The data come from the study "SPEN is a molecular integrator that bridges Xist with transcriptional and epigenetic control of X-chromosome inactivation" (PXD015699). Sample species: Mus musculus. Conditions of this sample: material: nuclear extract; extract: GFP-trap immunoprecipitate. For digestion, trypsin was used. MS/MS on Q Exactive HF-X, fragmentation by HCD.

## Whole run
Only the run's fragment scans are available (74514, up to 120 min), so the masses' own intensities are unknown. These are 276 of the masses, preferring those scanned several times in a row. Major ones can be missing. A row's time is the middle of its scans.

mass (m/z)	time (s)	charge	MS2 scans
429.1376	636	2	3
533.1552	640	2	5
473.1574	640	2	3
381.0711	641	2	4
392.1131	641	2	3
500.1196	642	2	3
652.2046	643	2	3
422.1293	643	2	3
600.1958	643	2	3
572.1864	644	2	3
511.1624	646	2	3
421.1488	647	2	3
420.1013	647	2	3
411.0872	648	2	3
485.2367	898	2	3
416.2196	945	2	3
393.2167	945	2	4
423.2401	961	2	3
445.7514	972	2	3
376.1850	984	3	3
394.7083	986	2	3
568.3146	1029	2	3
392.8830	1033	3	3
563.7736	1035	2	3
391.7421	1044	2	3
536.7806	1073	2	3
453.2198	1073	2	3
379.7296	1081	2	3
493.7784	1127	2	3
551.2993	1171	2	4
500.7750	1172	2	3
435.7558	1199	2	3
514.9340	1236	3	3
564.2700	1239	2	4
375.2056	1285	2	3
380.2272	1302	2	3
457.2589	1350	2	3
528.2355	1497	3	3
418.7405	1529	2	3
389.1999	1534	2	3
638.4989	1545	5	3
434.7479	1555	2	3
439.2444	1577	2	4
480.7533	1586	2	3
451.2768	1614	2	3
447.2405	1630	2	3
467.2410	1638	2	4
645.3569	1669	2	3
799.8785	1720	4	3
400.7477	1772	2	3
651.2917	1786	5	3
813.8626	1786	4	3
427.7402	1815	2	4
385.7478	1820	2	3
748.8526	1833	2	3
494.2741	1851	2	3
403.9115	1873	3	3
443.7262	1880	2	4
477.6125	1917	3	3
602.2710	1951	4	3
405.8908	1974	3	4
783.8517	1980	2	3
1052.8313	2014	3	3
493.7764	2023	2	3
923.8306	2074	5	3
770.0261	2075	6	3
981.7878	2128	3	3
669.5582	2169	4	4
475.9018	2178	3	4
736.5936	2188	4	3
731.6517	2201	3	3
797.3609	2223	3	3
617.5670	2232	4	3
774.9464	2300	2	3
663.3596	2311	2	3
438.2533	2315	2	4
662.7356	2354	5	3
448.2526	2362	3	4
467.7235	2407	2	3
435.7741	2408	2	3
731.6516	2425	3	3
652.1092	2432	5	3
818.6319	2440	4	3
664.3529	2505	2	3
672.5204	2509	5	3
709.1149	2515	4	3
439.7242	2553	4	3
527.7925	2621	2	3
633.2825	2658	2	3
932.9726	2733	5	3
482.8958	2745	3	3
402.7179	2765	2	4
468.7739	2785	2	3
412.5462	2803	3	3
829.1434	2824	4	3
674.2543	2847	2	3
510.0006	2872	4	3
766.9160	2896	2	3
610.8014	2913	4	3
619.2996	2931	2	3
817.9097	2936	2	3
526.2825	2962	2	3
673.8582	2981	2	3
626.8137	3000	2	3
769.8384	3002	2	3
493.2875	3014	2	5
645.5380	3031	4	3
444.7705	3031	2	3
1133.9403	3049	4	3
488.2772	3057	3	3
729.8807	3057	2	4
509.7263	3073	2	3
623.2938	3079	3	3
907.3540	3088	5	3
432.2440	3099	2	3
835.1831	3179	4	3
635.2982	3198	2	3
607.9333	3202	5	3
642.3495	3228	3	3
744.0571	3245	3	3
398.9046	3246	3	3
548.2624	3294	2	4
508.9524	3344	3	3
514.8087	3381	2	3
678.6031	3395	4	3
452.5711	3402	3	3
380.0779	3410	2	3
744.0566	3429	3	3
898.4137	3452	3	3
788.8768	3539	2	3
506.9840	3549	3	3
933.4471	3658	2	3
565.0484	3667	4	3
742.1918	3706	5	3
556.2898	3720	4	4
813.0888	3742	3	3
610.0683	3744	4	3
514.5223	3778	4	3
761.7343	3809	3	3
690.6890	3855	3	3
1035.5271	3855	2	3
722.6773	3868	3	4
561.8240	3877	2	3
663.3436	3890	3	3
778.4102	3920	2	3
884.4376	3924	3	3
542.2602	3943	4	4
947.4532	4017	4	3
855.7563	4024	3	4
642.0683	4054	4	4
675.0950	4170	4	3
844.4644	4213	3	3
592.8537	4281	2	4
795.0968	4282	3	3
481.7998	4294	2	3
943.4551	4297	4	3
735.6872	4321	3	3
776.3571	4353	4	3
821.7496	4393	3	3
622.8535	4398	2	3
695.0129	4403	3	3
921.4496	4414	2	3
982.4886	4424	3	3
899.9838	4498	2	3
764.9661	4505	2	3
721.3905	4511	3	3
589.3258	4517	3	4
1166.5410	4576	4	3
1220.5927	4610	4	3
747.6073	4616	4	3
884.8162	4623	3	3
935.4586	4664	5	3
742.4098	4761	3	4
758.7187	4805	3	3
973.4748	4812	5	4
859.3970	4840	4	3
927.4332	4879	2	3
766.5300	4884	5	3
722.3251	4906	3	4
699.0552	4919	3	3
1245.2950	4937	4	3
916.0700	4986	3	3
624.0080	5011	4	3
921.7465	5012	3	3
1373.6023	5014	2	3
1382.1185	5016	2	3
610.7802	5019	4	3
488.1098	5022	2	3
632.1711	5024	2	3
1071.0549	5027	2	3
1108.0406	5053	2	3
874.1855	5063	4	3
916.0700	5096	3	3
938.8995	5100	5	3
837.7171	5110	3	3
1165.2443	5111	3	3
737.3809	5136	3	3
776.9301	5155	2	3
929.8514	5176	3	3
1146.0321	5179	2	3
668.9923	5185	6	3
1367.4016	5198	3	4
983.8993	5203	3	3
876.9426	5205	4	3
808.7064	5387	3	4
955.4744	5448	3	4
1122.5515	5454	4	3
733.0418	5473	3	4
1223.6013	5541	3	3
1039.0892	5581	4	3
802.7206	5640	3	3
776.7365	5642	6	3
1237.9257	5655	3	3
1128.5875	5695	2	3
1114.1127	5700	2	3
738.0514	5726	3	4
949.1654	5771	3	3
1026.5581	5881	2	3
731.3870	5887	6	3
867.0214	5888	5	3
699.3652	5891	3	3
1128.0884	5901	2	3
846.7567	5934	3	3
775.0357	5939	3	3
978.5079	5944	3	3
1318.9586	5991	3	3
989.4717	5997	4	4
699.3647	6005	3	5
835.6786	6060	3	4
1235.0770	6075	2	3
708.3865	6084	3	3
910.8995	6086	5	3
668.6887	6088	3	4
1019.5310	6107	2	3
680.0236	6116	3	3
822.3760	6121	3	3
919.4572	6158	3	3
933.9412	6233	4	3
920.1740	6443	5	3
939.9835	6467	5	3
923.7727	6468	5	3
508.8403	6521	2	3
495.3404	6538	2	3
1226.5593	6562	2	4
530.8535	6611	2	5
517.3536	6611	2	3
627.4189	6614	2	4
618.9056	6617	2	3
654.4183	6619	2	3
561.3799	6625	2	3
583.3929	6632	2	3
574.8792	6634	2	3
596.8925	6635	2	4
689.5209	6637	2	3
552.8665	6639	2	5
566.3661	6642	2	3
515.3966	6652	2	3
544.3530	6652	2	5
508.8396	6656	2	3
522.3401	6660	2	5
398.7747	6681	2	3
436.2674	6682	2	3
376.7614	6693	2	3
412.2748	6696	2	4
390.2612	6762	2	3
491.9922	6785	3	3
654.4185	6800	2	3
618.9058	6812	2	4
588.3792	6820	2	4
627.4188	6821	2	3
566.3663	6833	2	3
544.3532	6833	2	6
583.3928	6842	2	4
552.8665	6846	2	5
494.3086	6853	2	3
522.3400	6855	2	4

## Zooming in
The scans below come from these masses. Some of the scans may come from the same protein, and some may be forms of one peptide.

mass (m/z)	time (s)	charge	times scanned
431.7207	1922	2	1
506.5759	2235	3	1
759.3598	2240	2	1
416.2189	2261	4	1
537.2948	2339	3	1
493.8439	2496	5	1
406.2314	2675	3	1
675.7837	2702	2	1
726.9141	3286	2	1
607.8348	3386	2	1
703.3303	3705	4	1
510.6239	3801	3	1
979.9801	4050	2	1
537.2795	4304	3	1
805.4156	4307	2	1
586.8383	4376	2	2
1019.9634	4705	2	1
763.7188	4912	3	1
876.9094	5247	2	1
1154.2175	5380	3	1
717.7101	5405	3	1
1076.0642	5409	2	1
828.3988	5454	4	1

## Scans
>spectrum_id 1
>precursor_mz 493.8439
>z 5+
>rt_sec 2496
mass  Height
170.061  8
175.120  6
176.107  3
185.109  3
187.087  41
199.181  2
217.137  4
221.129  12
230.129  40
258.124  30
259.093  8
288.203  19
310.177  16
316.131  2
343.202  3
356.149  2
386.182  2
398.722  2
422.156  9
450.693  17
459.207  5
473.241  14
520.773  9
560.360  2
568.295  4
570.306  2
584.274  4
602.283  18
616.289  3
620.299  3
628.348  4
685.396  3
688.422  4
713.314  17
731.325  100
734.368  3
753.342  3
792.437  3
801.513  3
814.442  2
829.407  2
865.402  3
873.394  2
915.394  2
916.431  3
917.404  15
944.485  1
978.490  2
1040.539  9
Labelled peaks:
- 175.120: y1 +R
- 288.203: y2 +L
- 685.396: y6
- 343.202: y6²⁺
- 814.442: y7 +E
- 1040.539: y9 +PE
- 520.773: y9²⁺
- 570.306: y10²⁺ +V
- 398.722: y7-H2O²⁺
Best hit: SAFTMHVEAGHSAVPEEGPKDLR (0.90)
Probable second peptide in the scan: AWEEYYK, charge 2, m/z 494.72; its peaks: b2 258.124, y2 310.177, y3 473.241, y4 602.283, y5 731.325, y6 917.404

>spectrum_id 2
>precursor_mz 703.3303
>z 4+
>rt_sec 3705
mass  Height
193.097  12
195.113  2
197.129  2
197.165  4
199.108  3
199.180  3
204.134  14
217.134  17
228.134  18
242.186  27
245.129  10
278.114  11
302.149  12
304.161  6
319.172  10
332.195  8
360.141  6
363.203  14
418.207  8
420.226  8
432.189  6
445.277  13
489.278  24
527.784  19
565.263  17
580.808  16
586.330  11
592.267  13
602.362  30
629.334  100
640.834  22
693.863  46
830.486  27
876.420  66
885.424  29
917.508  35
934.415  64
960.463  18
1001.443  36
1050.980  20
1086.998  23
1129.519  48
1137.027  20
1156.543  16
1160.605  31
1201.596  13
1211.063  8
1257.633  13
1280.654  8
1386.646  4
Labelled peaks:
- 304.161: y2 +ER
- 1129.519: y9
- 565.263: y9²⁺
- 1386.646: y11 +EK
- 1001.443: y16²⁺
- 1050.980: y17²⁺ +V
- 1137.027: y19²⁺ +TA
- 228.134: b3 +LGG
Best hit: LGGYFTAVYADEHEKPPLMEEEER (0.90)

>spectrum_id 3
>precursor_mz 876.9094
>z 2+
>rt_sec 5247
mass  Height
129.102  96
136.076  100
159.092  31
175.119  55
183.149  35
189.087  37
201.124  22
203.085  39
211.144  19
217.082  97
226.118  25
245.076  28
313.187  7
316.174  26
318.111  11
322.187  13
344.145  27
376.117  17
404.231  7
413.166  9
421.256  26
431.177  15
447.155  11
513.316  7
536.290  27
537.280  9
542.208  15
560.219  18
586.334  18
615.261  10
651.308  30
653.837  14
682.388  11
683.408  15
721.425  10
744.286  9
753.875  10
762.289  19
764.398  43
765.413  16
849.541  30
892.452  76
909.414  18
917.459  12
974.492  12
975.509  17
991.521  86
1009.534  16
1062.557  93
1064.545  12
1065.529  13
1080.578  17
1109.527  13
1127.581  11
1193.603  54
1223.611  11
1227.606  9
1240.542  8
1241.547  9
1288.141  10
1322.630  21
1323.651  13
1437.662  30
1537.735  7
Labelled peaks:
- 175.119: y1 +R
- 322.187: y2 +F
- 421.256: y3 +V
- 651.308: y5 +DD
- 764.398: y6 +L
- 892.452: y7 +Q
- 991.521: y8 +V
- 1062.557: y9 +A
- 1193.603: y10 +M
- 1322.630: y11 +E
- 1437.662: y12 +D
- 217.082: b2 +SE
- 431.177: b4 +VD
- 560.219: b5 +E
- 762.289: b7 +MA
- 404.231: y3-NH3
- 974.492: y8-NH3
- 413.166: b4-H2O
- 542.208: b5-H2O
- 744.286: b7-H2O
- 189.087: a2
- 203.085: int MA
- 245.076: int DE
- 344.145: int EVD
- 376.117: int DEM
- 447.155: int DEMA
Best hit: SEVDEMAVQLDDVFR (0.99)

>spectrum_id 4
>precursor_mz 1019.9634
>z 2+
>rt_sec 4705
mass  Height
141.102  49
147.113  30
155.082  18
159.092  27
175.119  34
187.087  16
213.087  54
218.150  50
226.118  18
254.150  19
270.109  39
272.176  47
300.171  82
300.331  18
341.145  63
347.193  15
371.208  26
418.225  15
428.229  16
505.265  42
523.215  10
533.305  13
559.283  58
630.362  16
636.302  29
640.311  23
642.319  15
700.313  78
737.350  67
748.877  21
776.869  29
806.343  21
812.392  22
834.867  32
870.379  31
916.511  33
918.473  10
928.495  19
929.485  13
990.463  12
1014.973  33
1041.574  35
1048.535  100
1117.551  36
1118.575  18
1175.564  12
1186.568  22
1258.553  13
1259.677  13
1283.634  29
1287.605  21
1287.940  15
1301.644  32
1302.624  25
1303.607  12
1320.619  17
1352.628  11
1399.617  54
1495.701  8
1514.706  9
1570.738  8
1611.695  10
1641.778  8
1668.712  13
Labelled peaks:
- 147.113: y1 +K
- 218.150: y2 +A
- 347.193: y3 +E
- 418.225: y4 +A
- 505.265: y5 +S
- 636.302: y6 +M
- 1048.535: y10
- 1399.617: y13 +PSS[+79.9663]
- 700.313: y13²⁺
- 1611.695: y15 +PD
- 806.343: y15²⁺
- 1668.712: y16 +G
- 834.867: y16²⁺
- 870.379: y17²⁺ +A
- 300.171: b2 +LW
- 371.208: b3 +A
- 428.229: b4 +G
- 640.311: b6 +PD
- 1117.551: y11-H3PO4
- 559.283: y11-H3PO4²⁺
- 1301.644: y13-H3PO4
- 1570.738: y16-H3PO4
- 1641.778: y17-H3PO4
- 990.463: b10-H3PO4
- 272.176: a2
- 155.082: int GP
- 213.087: int PD
- 226.118: int AGP
- 270.109: int GPD
- 341.145: int AGPD
- 159.092: Imm-W
Best hit: LWAGPDPSS[+79.9663]PTLTMSAEAK (0.98)

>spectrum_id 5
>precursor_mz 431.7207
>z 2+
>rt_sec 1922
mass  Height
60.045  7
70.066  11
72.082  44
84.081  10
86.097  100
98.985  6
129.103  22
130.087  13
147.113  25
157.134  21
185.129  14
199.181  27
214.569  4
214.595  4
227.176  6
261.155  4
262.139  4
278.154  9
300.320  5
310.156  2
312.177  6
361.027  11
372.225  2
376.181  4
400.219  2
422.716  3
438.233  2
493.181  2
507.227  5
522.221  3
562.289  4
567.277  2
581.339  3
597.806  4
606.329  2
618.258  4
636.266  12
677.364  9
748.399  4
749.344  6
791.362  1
Labelled peaks:
- 147.113: y1 +K
- 262.139: y2 +D
- 376.181: y3 +N
- 507.227: y4 +M
- 636.266: y5 +E
- 749.344: y6 +L
- 227.176: b2 +LL
- 129.103: y1-H2O
- 130.087: y1-NH3
- 618.258: y5-H2O
- 199.181: a2
- 422.716: parent-H2O²⁺
- 84.081: Imm-K-NH3
- 86.097: Imm-L/I
Best hit: LLEMNDK (0.98)
Probable second peptide in the scan: LAAGSAIMK, charge 2, m/z 431.25; its peaks: b2 185.129, y2 278.154, b5 400.219, y6 606.329, y7 677.364, y8 748.399

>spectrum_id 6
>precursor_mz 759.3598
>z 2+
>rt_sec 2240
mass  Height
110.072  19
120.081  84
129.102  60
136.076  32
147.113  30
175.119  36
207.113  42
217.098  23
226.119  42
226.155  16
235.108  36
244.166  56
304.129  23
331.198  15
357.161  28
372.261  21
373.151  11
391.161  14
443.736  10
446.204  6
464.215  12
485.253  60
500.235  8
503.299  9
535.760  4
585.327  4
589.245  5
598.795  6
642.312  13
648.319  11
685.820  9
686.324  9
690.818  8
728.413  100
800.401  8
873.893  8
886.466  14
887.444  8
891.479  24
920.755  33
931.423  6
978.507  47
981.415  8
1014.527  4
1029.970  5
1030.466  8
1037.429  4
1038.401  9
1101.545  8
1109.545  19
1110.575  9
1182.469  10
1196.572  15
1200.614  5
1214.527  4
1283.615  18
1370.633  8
Labelled peaks:
- 147.113: y1 +K
- 244.166: y2 +P
- 372.261: y3 +K
- 503.299: y4 +M
- 728.413: y6 +PQ
- 891.479: y7 +Y
- 978.507: y8 +S
- 1109.545: y9 +M
- 1196.572: y10 +S
- 598.795: y10²⁺
- 1283.615: y11 +S
- 642.312: y11²⁺
- 1370.633: y12 +S
- 685.820: y12²⁺
- 235.108: b2 +FS
- 129.102: y1-H2O
- 226.155: y2-H2O
- 217.098: b2-H2O
- 304.129: b3-H2O
- 391.161: b4-H2O
- 207.113: a2
- 226.119: int PQ
- 357.161: int PQM
- 485.253: int PQMK
- 120.081: Imm-F
- 136.076: Imm-Y
- 686.324: y12²⁺ 13C
Best hit: FSSSMSYPQMKPK (0.99)

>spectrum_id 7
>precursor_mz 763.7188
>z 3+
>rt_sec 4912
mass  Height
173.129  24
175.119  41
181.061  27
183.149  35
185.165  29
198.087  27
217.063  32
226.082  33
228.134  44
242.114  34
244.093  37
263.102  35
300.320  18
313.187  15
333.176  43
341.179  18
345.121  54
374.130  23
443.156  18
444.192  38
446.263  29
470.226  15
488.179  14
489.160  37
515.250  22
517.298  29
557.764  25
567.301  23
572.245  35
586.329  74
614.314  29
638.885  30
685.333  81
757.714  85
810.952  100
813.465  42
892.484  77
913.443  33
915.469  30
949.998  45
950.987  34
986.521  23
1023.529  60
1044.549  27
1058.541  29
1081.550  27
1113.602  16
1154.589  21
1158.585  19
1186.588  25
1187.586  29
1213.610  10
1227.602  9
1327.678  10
Labelled peaks:
- 333.176: y3 +GEK
- 446.263: y4 +L
- 517.298: y5 +A
- 638.885: y11²⁺
- 810.952: y14²⁺ +TNE
- 892.484: y15²⁺ +Y
- 949.998: y16²⁺ +D
- 1023.529: y17²⁺ +F
- 244.093: b2 +QD
- 226.082: b2-H2O
- 488.179: b4-H2O
- 489.160: b4-NH3
- 913.443: b15-H2O²⁺
- 757.714: parent-H2O³⁺
Best hit: QDFDYTNEYRLTILALGEK (0.90)

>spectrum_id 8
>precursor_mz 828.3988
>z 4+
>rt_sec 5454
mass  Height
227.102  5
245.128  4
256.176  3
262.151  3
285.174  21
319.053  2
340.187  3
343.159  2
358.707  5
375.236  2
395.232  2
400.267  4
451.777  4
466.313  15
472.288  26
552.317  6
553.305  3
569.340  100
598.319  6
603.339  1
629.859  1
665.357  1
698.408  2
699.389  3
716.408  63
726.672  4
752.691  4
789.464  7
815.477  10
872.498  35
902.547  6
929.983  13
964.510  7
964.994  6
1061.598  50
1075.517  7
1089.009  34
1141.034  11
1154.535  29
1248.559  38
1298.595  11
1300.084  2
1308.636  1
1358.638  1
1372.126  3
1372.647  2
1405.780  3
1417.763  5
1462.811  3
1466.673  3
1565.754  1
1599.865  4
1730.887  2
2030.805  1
Labelled peaks: nothing assigned
Best hit: unknown

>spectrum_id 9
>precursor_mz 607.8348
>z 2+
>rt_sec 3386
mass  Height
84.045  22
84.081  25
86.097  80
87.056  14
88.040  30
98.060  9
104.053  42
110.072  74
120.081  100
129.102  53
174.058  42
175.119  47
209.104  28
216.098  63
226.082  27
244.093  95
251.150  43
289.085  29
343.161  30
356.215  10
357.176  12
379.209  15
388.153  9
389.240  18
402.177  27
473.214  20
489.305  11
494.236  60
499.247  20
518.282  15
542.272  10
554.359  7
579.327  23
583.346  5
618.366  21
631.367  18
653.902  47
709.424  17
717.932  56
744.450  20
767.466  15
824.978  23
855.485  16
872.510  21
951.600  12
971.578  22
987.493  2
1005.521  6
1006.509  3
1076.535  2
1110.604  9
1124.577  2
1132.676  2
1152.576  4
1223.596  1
Labelled peaks:
- 389.240: y3 +IEK
- 518.282: y4 +E
- 631.367: y5 +L
- 744.450: y6 +L
- 872.510: y7 +Q
- 971.578: y8 +V
- 244.093: b2 +NE
- 343.161: b3 +V
- 129.102: y1-H2O
- 855.485: y7-NH3
- 226.082: b2-H2O
- 87.056: a1
- 216.098: a2
- 356.215: int LLE
- 357.176: int EVQ
- 84.045: Imm-E-H2O
- 84.081: Imm-K-NH3
- 86.097: Imm-L/I
Best hit: NEVQLLEIEK (0.99)

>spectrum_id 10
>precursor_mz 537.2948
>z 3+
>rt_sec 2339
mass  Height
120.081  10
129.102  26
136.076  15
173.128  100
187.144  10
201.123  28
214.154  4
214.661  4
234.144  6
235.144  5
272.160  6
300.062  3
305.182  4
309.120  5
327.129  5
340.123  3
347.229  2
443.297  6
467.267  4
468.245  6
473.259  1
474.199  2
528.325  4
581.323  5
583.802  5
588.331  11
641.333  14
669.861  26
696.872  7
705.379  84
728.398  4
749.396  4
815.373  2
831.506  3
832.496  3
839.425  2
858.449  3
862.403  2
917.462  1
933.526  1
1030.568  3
Labelled peaks:
- 933.526: y7
- 467.267: y7²⁺
- 588.331: y9²⁺ +IE
- 669.861: y10²⁺ +Y
- 705.379: y11²⁺ +A
- 201.123: b2 +SL
- 272.160: b3 +A
- 129.102: y1-H2O
- 696.872: y11-NH3²⁺
- 173.128: a2
- 136.076: Imm-Y
Best hit: SLAYIERDVYRPK (0.90)

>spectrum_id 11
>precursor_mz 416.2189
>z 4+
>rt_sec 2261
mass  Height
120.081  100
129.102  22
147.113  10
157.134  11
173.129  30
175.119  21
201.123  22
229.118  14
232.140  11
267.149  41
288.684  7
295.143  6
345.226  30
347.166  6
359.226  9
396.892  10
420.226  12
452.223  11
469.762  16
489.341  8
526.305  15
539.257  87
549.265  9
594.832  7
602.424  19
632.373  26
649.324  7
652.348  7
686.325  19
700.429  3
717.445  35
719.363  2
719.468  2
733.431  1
Labelled peaks:
- 175.119: y1 +R
- 420.226: y6²⁺
- 469.762: y7²⁺ +V
- 526.305: y8²⁺ +I
- 594.832: y9²⁺ +H
- 396.892: y9³⁺
- 652.348: y10²⁺ +D
Best hit: NMIDHIVLHREER (0.90)

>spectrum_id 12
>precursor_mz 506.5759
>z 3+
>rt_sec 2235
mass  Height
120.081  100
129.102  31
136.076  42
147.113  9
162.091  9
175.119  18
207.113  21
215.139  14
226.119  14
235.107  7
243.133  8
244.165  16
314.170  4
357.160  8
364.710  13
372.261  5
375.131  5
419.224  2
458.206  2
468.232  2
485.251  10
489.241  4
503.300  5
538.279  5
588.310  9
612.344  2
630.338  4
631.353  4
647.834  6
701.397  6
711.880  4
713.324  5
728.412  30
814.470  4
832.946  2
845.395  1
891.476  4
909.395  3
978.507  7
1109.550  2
Same neutral mass as scan 6, in a different charge state and at about the same time. The peaks in common include scan 6's y1, y2, y3, y4, y6, y7, y8 and y9.
Labelled peaks:
- 147.113: y1 +K
- 244.165: y2 +P
- 372.261: y3 +K
- 503.300: y4 +M
- 631.353: y5 +Q
- 728.412: y6 +P
- 364.710: y6²⁺
- 891.476: y7 +Y
- 978.507: y8 +S
- 1109.550: y9 +M
- 235.107: b2 +FS
- 129.102: y1-H2O
- 207.113: a2
- 226.119: int PQ
- 357.160: int PQM
- 485.251: int PQMK
- 120.081: Imm-F
- 136.076: Imm-Y
Best hit: FSSSMSYPQMKPK (0.99)

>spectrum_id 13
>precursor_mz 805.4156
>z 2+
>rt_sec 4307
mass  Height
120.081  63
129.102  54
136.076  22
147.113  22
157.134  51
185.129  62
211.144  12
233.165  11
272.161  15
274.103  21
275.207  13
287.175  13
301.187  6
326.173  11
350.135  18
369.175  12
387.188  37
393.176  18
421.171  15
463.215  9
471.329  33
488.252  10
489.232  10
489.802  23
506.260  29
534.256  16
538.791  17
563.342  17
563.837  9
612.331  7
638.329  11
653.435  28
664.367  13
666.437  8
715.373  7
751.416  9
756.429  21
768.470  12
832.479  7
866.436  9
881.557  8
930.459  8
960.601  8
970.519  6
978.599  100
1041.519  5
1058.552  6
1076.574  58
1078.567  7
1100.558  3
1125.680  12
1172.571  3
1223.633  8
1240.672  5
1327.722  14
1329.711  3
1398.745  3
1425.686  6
Labelled peaks:
- 147.113: y1 +K
- 275.207: y2 +K
- 471.329: y4 +PV
- 638.329: y5 +S[+79.9663]
- 751.416: y6 +L
- 866.436: y7 +D
- 1076.574: y9 +PL
- 538.791: y9²⁺
- 1223.633: y10 +F
- 612.331: y10²⁺
- 185.129: b2 +LA
- 272.161: b3 +S
- 387.188: b4 +D
- 534.256: b5 +F
- 129.102: y1-H2O
- 653.435: y6-H3PO4
- 768.470: y7-H3PO4
- 978.599: y9-H3PO4
- 489.802: y9-H3PO4²⁺
- 563.342: y10-H3PO4²⁺
- 1327.722: y12-H3PO4
- 664.367: y12-H3PO4²⁺
- 369.175: b4-H2O
- 1041.519: b10-H3PO4
- 157.134: a2
- 506.260: a5
- 756.429: parent-H3PO4²⁺
- 211.144: int PL
- 274.103: int ASD
- 326.173: int PLD
- 350.135: int SDF
- 421.171: int ASDF
- 120.081: Imm-F
Best hit: LASDFPLDLS[+79.9663]PVKK (0.99)

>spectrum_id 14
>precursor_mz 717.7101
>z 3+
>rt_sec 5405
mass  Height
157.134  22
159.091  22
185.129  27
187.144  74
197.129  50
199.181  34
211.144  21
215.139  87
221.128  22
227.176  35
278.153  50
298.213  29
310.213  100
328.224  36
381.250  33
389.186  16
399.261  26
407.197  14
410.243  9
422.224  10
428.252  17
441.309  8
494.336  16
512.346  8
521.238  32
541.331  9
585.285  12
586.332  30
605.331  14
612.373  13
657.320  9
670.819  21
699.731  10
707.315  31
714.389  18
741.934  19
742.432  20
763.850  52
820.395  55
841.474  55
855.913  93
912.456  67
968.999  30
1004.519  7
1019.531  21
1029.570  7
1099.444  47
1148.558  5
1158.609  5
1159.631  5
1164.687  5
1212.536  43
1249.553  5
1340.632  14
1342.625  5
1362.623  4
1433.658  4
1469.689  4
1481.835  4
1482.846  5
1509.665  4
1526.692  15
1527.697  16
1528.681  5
Labelled peaks:
- 278.153: y2 +MK
- 407.197: y3 +E
- 521.238: y4 +N
- 707.315: y5 +W
- 1099.444: y8 +NDY
- 1212.536: y9 +L
- 1340.632: y10 +K
- 670.819: y10²⁺
- 1469.689: y11 +E
- 1526.692: y12 +G
- 763.850: y12²⁺
- 820.395: y13²⁺ +L
- 855.913: y14²⁺ +A
- 912.456: y15²⁺ +L
- 968.999: y16²⁺ +I
- 1019.531: y17²⁺ +T
- 215.139: b2 +LT
- 328.224: b3 +I
- 441.309: b4 +L
- 512.346: b5 +A
- 389.186: y3-H2O
- 1509.665: y12-NH3
- 197.129: b2-H2O
- 310.213: b3-H2O
- 494.336: b5-H2O
- 714.389: b13-NH3²⁺
- 187.144: a2
- 157.134: int LA-CO
- 185.129: int LA
- 199.181: int IL-CO
- 227.176: int IL
- 298.213: int ILA
- 399.261: int TILA
- 428.252: int LGEK
- 159.091: Imm-W
- 1527.697: y12 13C
Best hit: LTILALGEKLNDYWNEMK (0.99)

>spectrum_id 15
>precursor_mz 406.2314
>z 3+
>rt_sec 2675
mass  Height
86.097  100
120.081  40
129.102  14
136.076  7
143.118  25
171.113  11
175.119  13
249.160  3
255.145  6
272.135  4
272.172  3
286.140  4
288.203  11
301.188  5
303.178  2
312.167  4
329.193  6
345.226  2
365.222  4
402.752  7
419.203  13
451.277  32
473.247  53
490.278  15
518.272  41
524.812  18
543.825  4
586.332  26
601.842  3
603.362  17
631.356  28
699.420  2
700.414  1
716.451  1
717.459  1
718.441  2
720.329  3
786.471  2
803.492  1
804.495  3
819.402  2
Labelled peaks:
- 175.119: y1 +R
- 272.172: y2 +P
- 329.193: y3 +G
- 473.247: y5 +GS
- 586.332: y6 +L
- 699.420: y7 +I
- 272.135: b2 +RD
- 419.203: b3 +F
- 518.272: b4 +V
- 631.356: b5 +I
- 255.145: y2-NH3
- 312.167: y3-NH3
- 490.278: a4
- 603.362: a5
- 143.118: int LG-CO
- 171.113: int LG
- 86.097: Imm-L/I
- 120.081: Imm-F
Best hit: RDFVILGSGPR (0.99)

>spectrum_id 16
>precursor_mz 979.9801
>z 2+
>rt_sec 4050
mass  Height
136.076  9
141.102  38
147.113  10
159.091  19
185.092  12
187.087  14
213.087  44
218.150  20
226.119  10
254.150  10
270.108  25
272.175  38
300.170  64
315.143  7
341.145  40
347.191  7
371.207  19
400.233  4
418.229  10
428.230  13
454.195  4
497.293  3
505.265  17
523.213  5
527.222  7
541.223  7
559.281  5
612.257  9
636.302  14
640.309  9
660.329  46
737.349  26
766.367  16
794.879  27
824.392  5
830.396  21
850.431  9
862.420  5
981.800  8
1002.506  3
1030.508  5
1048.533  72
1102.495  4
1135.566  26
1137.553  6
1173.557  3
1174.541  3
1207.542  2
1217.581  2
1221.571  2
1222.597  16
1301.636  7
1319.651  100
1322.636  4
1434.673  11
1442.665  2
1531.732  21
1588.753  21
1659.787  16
Against scan 4, the neutral mass is about 79.97 Da lighter. Recurring here: scan 4's b6, y1, y2, y3, y4, y5, y6 and y10. Shifted by that mass, divided by the ion's charge: scan 4's y13 to 1319.651, y13²⁺ to 660.329, y15 to 1531.732, y15²⁺ to 766.367, y16 to 1588.753.
Labelled peaks:
- 147.113: y1 +K
- 218.150: y2 +A
- 347.191: y3 +E
- 418.229: y4 +A
- 505.265: y5 +S
- 636.302: y6 +M
- 850.431: y8 +LT
- 1048.533: y10 +PT
- 1135.566: y11 +S
- 1319.651: y13 +PS
- 660.329: y13²⁺
- 1434.673: y14 +D
- 1531.732: y15 +P
- 766.367: y15²⁺
- 1588.753: y16 +G
- 794.879: y16²⁺
- 1659.787: y17 +A
- 830.396: y17²⁺
- 300.170: b2 +LW
- 371.207: b3 +A
- 428.230: b4 +G
- 640.309: b6 +PD
- 824.392: b8 +PS
- 559.281: y11-H2O²⁺
- 1301.636: y13-H2O
- 272.175: a2
- 400.233: a4
- 185.092: int PS
- 213.087: int PD
- 226.119: int AGP
- 270.108: int GPD
- 315.143: int WAG
- 341.145: int AGPD
- 159.091: Imm-W
Best hit: LWAGPDPSSPTLTMSAEAK (0.99)

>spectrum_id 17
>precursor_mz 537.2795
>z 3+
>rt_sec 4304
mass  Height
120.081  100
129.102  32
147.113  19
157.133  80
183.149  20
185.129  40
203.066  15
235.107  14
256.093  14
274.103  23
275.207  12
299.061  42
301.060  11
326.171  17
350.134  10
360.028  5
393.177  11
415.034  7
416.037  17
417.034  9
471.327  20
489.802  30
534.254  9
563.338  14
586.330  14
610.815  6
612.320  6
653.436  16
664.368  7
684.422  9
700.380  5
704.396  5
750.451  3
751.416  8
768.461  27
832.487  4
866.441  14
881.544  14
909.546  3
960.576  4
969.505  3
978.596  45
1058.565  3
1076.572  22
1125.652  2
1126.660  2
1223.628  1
The same neutral mass as scan 13, at another charge and at about the same time. Recurring here: that scan's y1, y2, y4, y6, y7, y9, y10 and y10²⁺.
Labelled peaks:
- 147.113: y1 +K
- 275.207: y2 +K
- 471.327: y4 +PV
- 751.416: y6 +LS[+79.9663]
- 866.441: y7 +D
- 1076.572: y9 +PL
- 1223.628: y10 +F
- 612.320: y10²⁺
- 185.129: b2 +LA
- 534.254: b5 +SDF
- 129.102: y1-H2O
- 653.436: y6-H3PO4
- 768.461: y7-H3PO4
- 881.544: y8-H3PO4
- 978.596: y9-H3PO4
- 1058.565: y9-H2O
- 489.802: y9-H3PO4²⁺
- 1125.652: y10-H3PO4
- 563.338: y10-H3PO4²⁺
- 664.368: y12-H3PO4²⁺
- 157.133: a2
- 203.066: int SD
- 256.093: int ASD-H2O
- 274.103: int ASD
- 326.171: int PLD
- 350.134: int SDF
- 120.081: Imm-F
- 1126.660: y10-H3PO4 13C
Best hit: LASDFPLDLS[+79.9663]PVKK (0.95)

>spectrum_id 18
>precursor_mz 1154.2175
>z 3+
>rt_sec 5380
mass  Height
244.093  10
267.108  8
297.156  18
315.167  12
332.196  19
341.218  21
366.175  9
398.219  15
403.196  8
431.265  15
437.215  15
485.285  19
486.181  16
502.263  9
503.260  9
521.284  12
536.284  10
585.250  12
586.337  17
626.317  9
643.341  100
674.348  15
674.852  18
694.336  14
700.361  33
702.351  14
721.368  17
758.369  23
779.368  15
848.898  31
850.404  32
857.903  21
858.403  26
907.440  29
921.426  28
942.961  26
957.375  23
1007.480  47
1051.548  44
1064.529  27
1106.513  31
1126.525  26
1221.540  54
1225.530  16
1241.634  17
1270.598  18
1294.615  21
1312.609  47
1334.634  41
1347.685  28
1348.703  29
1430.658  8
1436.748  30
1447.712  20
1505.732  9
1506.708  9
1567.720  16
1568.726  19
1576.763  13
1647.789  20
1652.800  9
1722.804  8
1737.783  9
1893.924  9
Labelled peaks:
- 332.196: y3 +NAK
- 431.265: y4 +V
- 643.341: y6 +PD
- 758.369: y7 +D
- 921.426: y8 +Y
- 1106.513: y10 +NA
- 1221.540: y11 +D
- 1334.634: y12 +I
- 1447.712: y13 +L
- 1576.763: y14 +E
- 1647.789: y15 +A
- 398.219: b3 +FLH
- 1126.525: b10
- 1312.609: b11 +W
- 857.903: b15²⁺
- 907.440: b16²⁺ +V
- 942.961: b17²⁺ +A
- 1007.480: b18²⁺ +E
- 315.167: y3-NH3
- 626.317: y6-NH3
- 1294.615: b11-H2O
- 848.898: b15-H2O²⁺
- 1506.708: b27-H2O²⁺
- 403.196: int PFSA
- 502.263: int PFSAV
- 858.403: b15²⁺ 13C
Best hit: FLHTNSTSHTWPFSAVAELIDNAYDPDVNAK (0.99)

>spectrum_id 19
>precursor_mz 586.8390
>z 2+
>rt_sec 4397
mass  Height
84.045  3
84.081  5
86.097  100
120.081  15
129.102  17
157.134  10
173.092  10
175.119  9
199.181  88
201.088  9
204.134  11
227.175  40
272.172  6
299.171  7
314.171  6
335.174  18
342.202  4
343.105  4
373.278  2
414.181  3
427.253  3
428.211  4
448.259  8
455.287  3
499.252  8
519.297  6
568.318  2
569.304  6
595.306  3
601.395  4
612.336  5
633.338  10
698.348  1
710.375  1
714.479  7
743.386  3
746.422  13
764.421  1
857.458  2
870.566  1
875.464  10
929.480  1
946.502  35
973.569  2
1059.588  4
Labelled peaks:
- 204.134: y2 +GK
- 335.174: y3 +M
- 448.259: y4 +I
- 519.297: y5 +A
- 633.338: y6 +N
- 746.422: y7 +L
- 875.464: y8 +E
- 946.502: y9 +A
- 1059.588: y10 +L
- 227.175: b2 +LL
- 427.253: b4 +AE
- 129.102: y1-H2O
- 857.458: y8-H2O
- 929.480: y9-NH3
- 199.181: a2
- 173.092: int AE-CO
- 201.088: int AE
- 299.171: int LNA
- 314.171: int LAE
- 428.211: int AELN
- 84.045: Imm-E-H2O
- 84.081: Imm-K-NH3
- 86.097: Imm-L/I
Best hit: LLAELNAIMGK (0.99)

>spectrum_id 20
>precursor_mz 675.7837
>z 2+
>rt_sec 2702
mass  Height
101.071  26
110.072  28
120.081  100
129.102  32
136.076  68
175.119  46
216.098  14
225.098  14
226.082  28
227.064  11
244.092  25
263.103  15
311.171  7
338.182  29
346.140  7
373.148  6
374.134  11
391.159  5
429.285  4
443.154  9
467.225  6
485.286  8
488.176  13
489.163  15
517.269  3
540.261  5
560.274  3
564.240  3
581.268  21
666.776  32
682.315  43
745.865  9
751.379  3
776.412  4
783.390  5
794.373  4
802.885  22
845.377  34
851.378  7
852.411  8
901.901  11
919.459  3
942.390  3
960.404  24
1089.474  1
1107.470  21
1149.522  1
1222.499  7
Labelled peaks:
- 175.119: y1 +R
- 338.182: y2 +Y
- 467.225: y3 +E
- 581.268: y4 +N
- 682.315: y5 +T
- 845.377: y6 +Y
- 960.404: y7 +D
- 1107.470: y8 +F
- 1222.499: y9 +D
- 244.092: b2 +QD
- 391.159: b3 +F
- 564.240: y4-NH3
- 942.390: y7-H2O
- 226.082: b2-H2O
- 227.064: b2-NH3
- 373.148: b3-H2O
- 374.134: b3-NH3
- 488.176: b4-H2O
- 489.163: b4-NH3
- 101.071: a1
- 216.098: a2
- 666.776: parent-H2O²⁺
- 263.103: int DF
- 120.081: Imm-F
- 136.076: Imm-Y
Best hit: QDFDYTNEYR (0.99)

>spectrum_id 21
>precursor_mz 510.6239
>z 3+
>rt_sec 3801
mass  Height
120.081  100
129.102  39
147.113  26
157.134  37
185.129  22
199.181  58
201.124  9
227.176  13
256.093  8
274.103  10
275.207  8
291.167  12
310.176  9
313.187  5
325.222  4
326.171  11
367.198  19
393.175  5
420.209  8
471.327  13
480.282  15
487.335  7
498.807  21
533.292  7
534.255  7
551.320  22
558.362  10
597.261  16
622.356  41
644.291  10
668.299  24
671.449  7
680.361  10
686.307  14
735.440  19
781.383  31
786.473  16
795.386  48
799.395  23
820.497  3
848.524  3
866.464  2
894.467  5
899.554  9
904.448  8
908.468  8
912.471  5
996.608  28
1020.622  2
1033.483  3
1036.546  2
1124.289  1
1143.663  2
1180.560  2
Relative to scan 13, the neutral mass is about 79.97 Da lighter. Shared peaks include scan 13's b2, b5, y1, y2 and y4. Moved by the same mass, divided by the ion's charge: that scan's y5 to 558.362, y6 to 671.449, y7 to 786.473, y9 to 996.608, y9²⁺ to 498.807.
Labelled peaks:
- 147.113: y1 +K
- 275.207: y2 +K
- 471.327: y4 +PV
- 558.362: y5 +S
- 671.449: y6 +L
- 786.473: y7 +D
- 899.554: y8 +L
- 996.608: y9 +P
- 498.807: y9²⁺
- 1143.663: y10 +F
- 185.129: b2 +LA
- 534.255: b5 +SDF
- 129.102: y1-H2O
- 157.134: a2
- 256.093: int ASD-H2O
- 274.103: int ASD
- 325.222: int PVK
- 326.171: int PLD
- 120.081: Imm-F
Best hit: LASDFPLDLSPVKK (0.99)
Probable second peptide in the scan: LIDFLESGK, charge 2, m/z 511.28; its peaks: b2 227.176, y3 291.167, y4 420.209, y5 533.292, y6 680.361, y7 795.386, y8 908.468

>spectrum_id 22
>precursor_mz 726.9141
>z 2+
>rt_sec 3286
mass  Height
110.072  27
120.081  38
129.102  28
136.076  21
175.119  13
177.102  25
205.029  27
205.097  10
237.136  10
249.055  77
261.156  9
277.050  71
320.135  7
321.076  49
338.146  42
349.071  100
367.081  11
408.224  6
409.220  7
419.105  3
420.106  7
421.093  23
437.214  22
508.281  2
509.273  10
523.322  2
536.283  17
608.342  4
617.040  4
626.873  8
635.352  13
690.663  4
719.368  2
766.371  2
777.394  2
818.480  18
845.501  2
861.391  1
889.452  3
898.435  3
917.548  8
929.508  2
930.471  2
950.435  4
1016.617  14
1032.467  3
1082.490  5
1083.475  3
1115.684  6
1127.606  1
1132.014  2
Labelled peaks:
- 261.156: y2 +NK
- 408.224: y3 +F
- 509.273: y4 +T
- 608.342: y5 +V
- 818.480: y7 +PI
- 917.548: y8 +V
- 1016.617: y9 +V
- 1115.684: y10 +V
- 626.873: y11²⁺ +H
- 338.146: b3 +AEH
- 437.214: b4 +V
- 536.283: b5 +V
- 635.352: b6 +V
- 129.102: y1-H2O
- 320.135: b3-H2O
- 409.220: a4
- 110.072: Imm-H
- 120.081: Imm-F
Best hit: AEHVVVPIVTFNK (0.99)

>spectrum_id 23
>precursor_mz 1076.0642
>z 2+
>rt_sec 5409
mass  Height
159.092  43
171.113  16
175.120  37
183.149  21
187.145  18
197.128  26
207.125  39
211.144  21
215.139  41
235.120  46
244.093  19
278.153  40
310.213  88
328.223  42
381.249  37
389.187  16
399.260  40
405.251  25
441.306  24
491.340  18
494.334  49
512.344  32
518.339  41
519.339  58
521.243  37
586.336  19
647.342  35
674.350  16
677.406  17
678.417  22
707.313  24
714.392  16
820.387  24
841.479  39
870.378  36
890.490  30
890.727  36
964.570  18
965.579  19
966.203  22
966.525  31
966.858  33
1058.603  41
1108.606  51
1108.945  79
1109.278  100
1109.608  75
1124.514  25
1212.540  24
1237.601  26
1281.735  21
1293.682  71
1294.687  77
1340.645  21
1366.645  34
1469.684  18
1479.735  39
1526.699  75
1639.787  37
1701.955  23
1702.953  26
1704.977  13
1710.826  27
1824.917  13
The same neutral mass as scan 14, at another charge and at about the same time. Shared peaks include that scan's y2, y4, y5, y9, y10, y11, y12 and y13²⁺.
Labelled peaks:
- 278.153: y2 +MK
- 521.243: y4 +NE
- 707.313: y5 +W
- 870.378: y6 +Y
- 1212.540: y9 +LND
- 1340.645: y10 +K
- 1469.684: y11 +E
- 1526.699: y12 +G
- 1639.787: y13 +L
- 820.387: y13²⁺
- 1710.826: y14 +A
- 215.139: b2 +LT
- 328.223: b3 +I
- 441.306: b4 +L
- 512.344: b5 +A
- 1281.735: b12
- 389.187: y3-H2O
- 197.128: b2-H2O
- 310.213: b3-H2O
- 494.334: b5-H2O
- 714.392: b13-NH3²⁺
- 187.145: a2
- 399.260: int TILA
- 159.092: Imm-W
Best hit: LTILALGEKLNDYWNEMK (0.99)

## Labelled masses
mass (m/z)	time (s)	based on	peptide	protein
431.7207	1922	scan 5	LLEMNDK	Morc3 (or a close relative)
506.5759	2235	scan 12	FSSSMSYPQMKPK	Znf462
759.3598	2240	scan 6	FSSSMSYPQMKPK	Znf462
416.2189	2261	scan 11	NMIDHIVLHREER	Znf462
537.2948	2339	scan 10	SLAYIERDVYRPK	Morc3
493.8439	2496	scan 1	SAFTMHVEAGHSAVPEEGPKDLR	Znf462
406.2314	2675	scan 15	RDFVILGSGPR	Znf462
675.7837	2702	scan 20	QDFDYTNEYR	Morc3
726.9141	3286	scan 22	AEHVVVPIVTFNK	Morc3
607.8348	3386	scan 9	NEVQLLEIEK	Morc3
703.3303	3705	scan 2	LGGYFTAVYADEHEKPPLMEEEER	Znf462
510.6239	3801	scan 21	LASDFPLDLSPVKK	Znf462
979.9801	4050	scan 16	LWAGPDPSSPTLTMSAEAK	Znf462
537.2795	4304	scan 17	LASDFPLDLS[+79.9663]PVKK	Znf462
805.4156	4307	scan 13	LASDFPLDLS[+79.9663]PVKK	Znf462
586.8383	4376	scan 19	LLAELNAIMGK	Morc3
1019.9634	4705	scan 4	LWAGPDPSS[+79.9663]PTLTMSAEAK	Znf462
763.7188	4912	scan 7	QDFDYTNEYRLTILALGEK	Morc3
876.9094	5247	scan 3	SEVDEMAVQLDDVFR	Morc3
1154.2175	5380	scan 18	FLHTNSTSHTWPFSAVAELIDNAYDPDVNAK	Morc3
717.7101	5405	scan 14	LTILALGEKLNDYWNEMK	Morc3
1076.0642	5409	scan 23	LTILALGEKLNDYWNEMK	Morc3
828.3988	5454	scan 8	unknown	-

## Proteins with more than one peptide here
- Scans 1, 2, 4, 6, 11, 12, 13, 15, 16, 17 and 21: 7 peptides of Zinc finger protein 462 (Znf462, B1AWL2). These scans cover residues 338-350, 672-685, 1338-1356, 1792-1815, 1865-1875, 2222-2244 and 2257-2269 of its 2495 residues.
- Scans 3, 5, 7, 9, 10, 14, 18, 19, 20, 22 and 23: 10 peptides of MORC family CW-type zinc finger protein 3 (Morc3, F7BJB9). These scans cover residues 18-48, 140-152, 181-191, 281-293, 359-386, 734-740, 810-824 and 838-847 of its 942 residues. 1 of the peptides could also come from a close relative.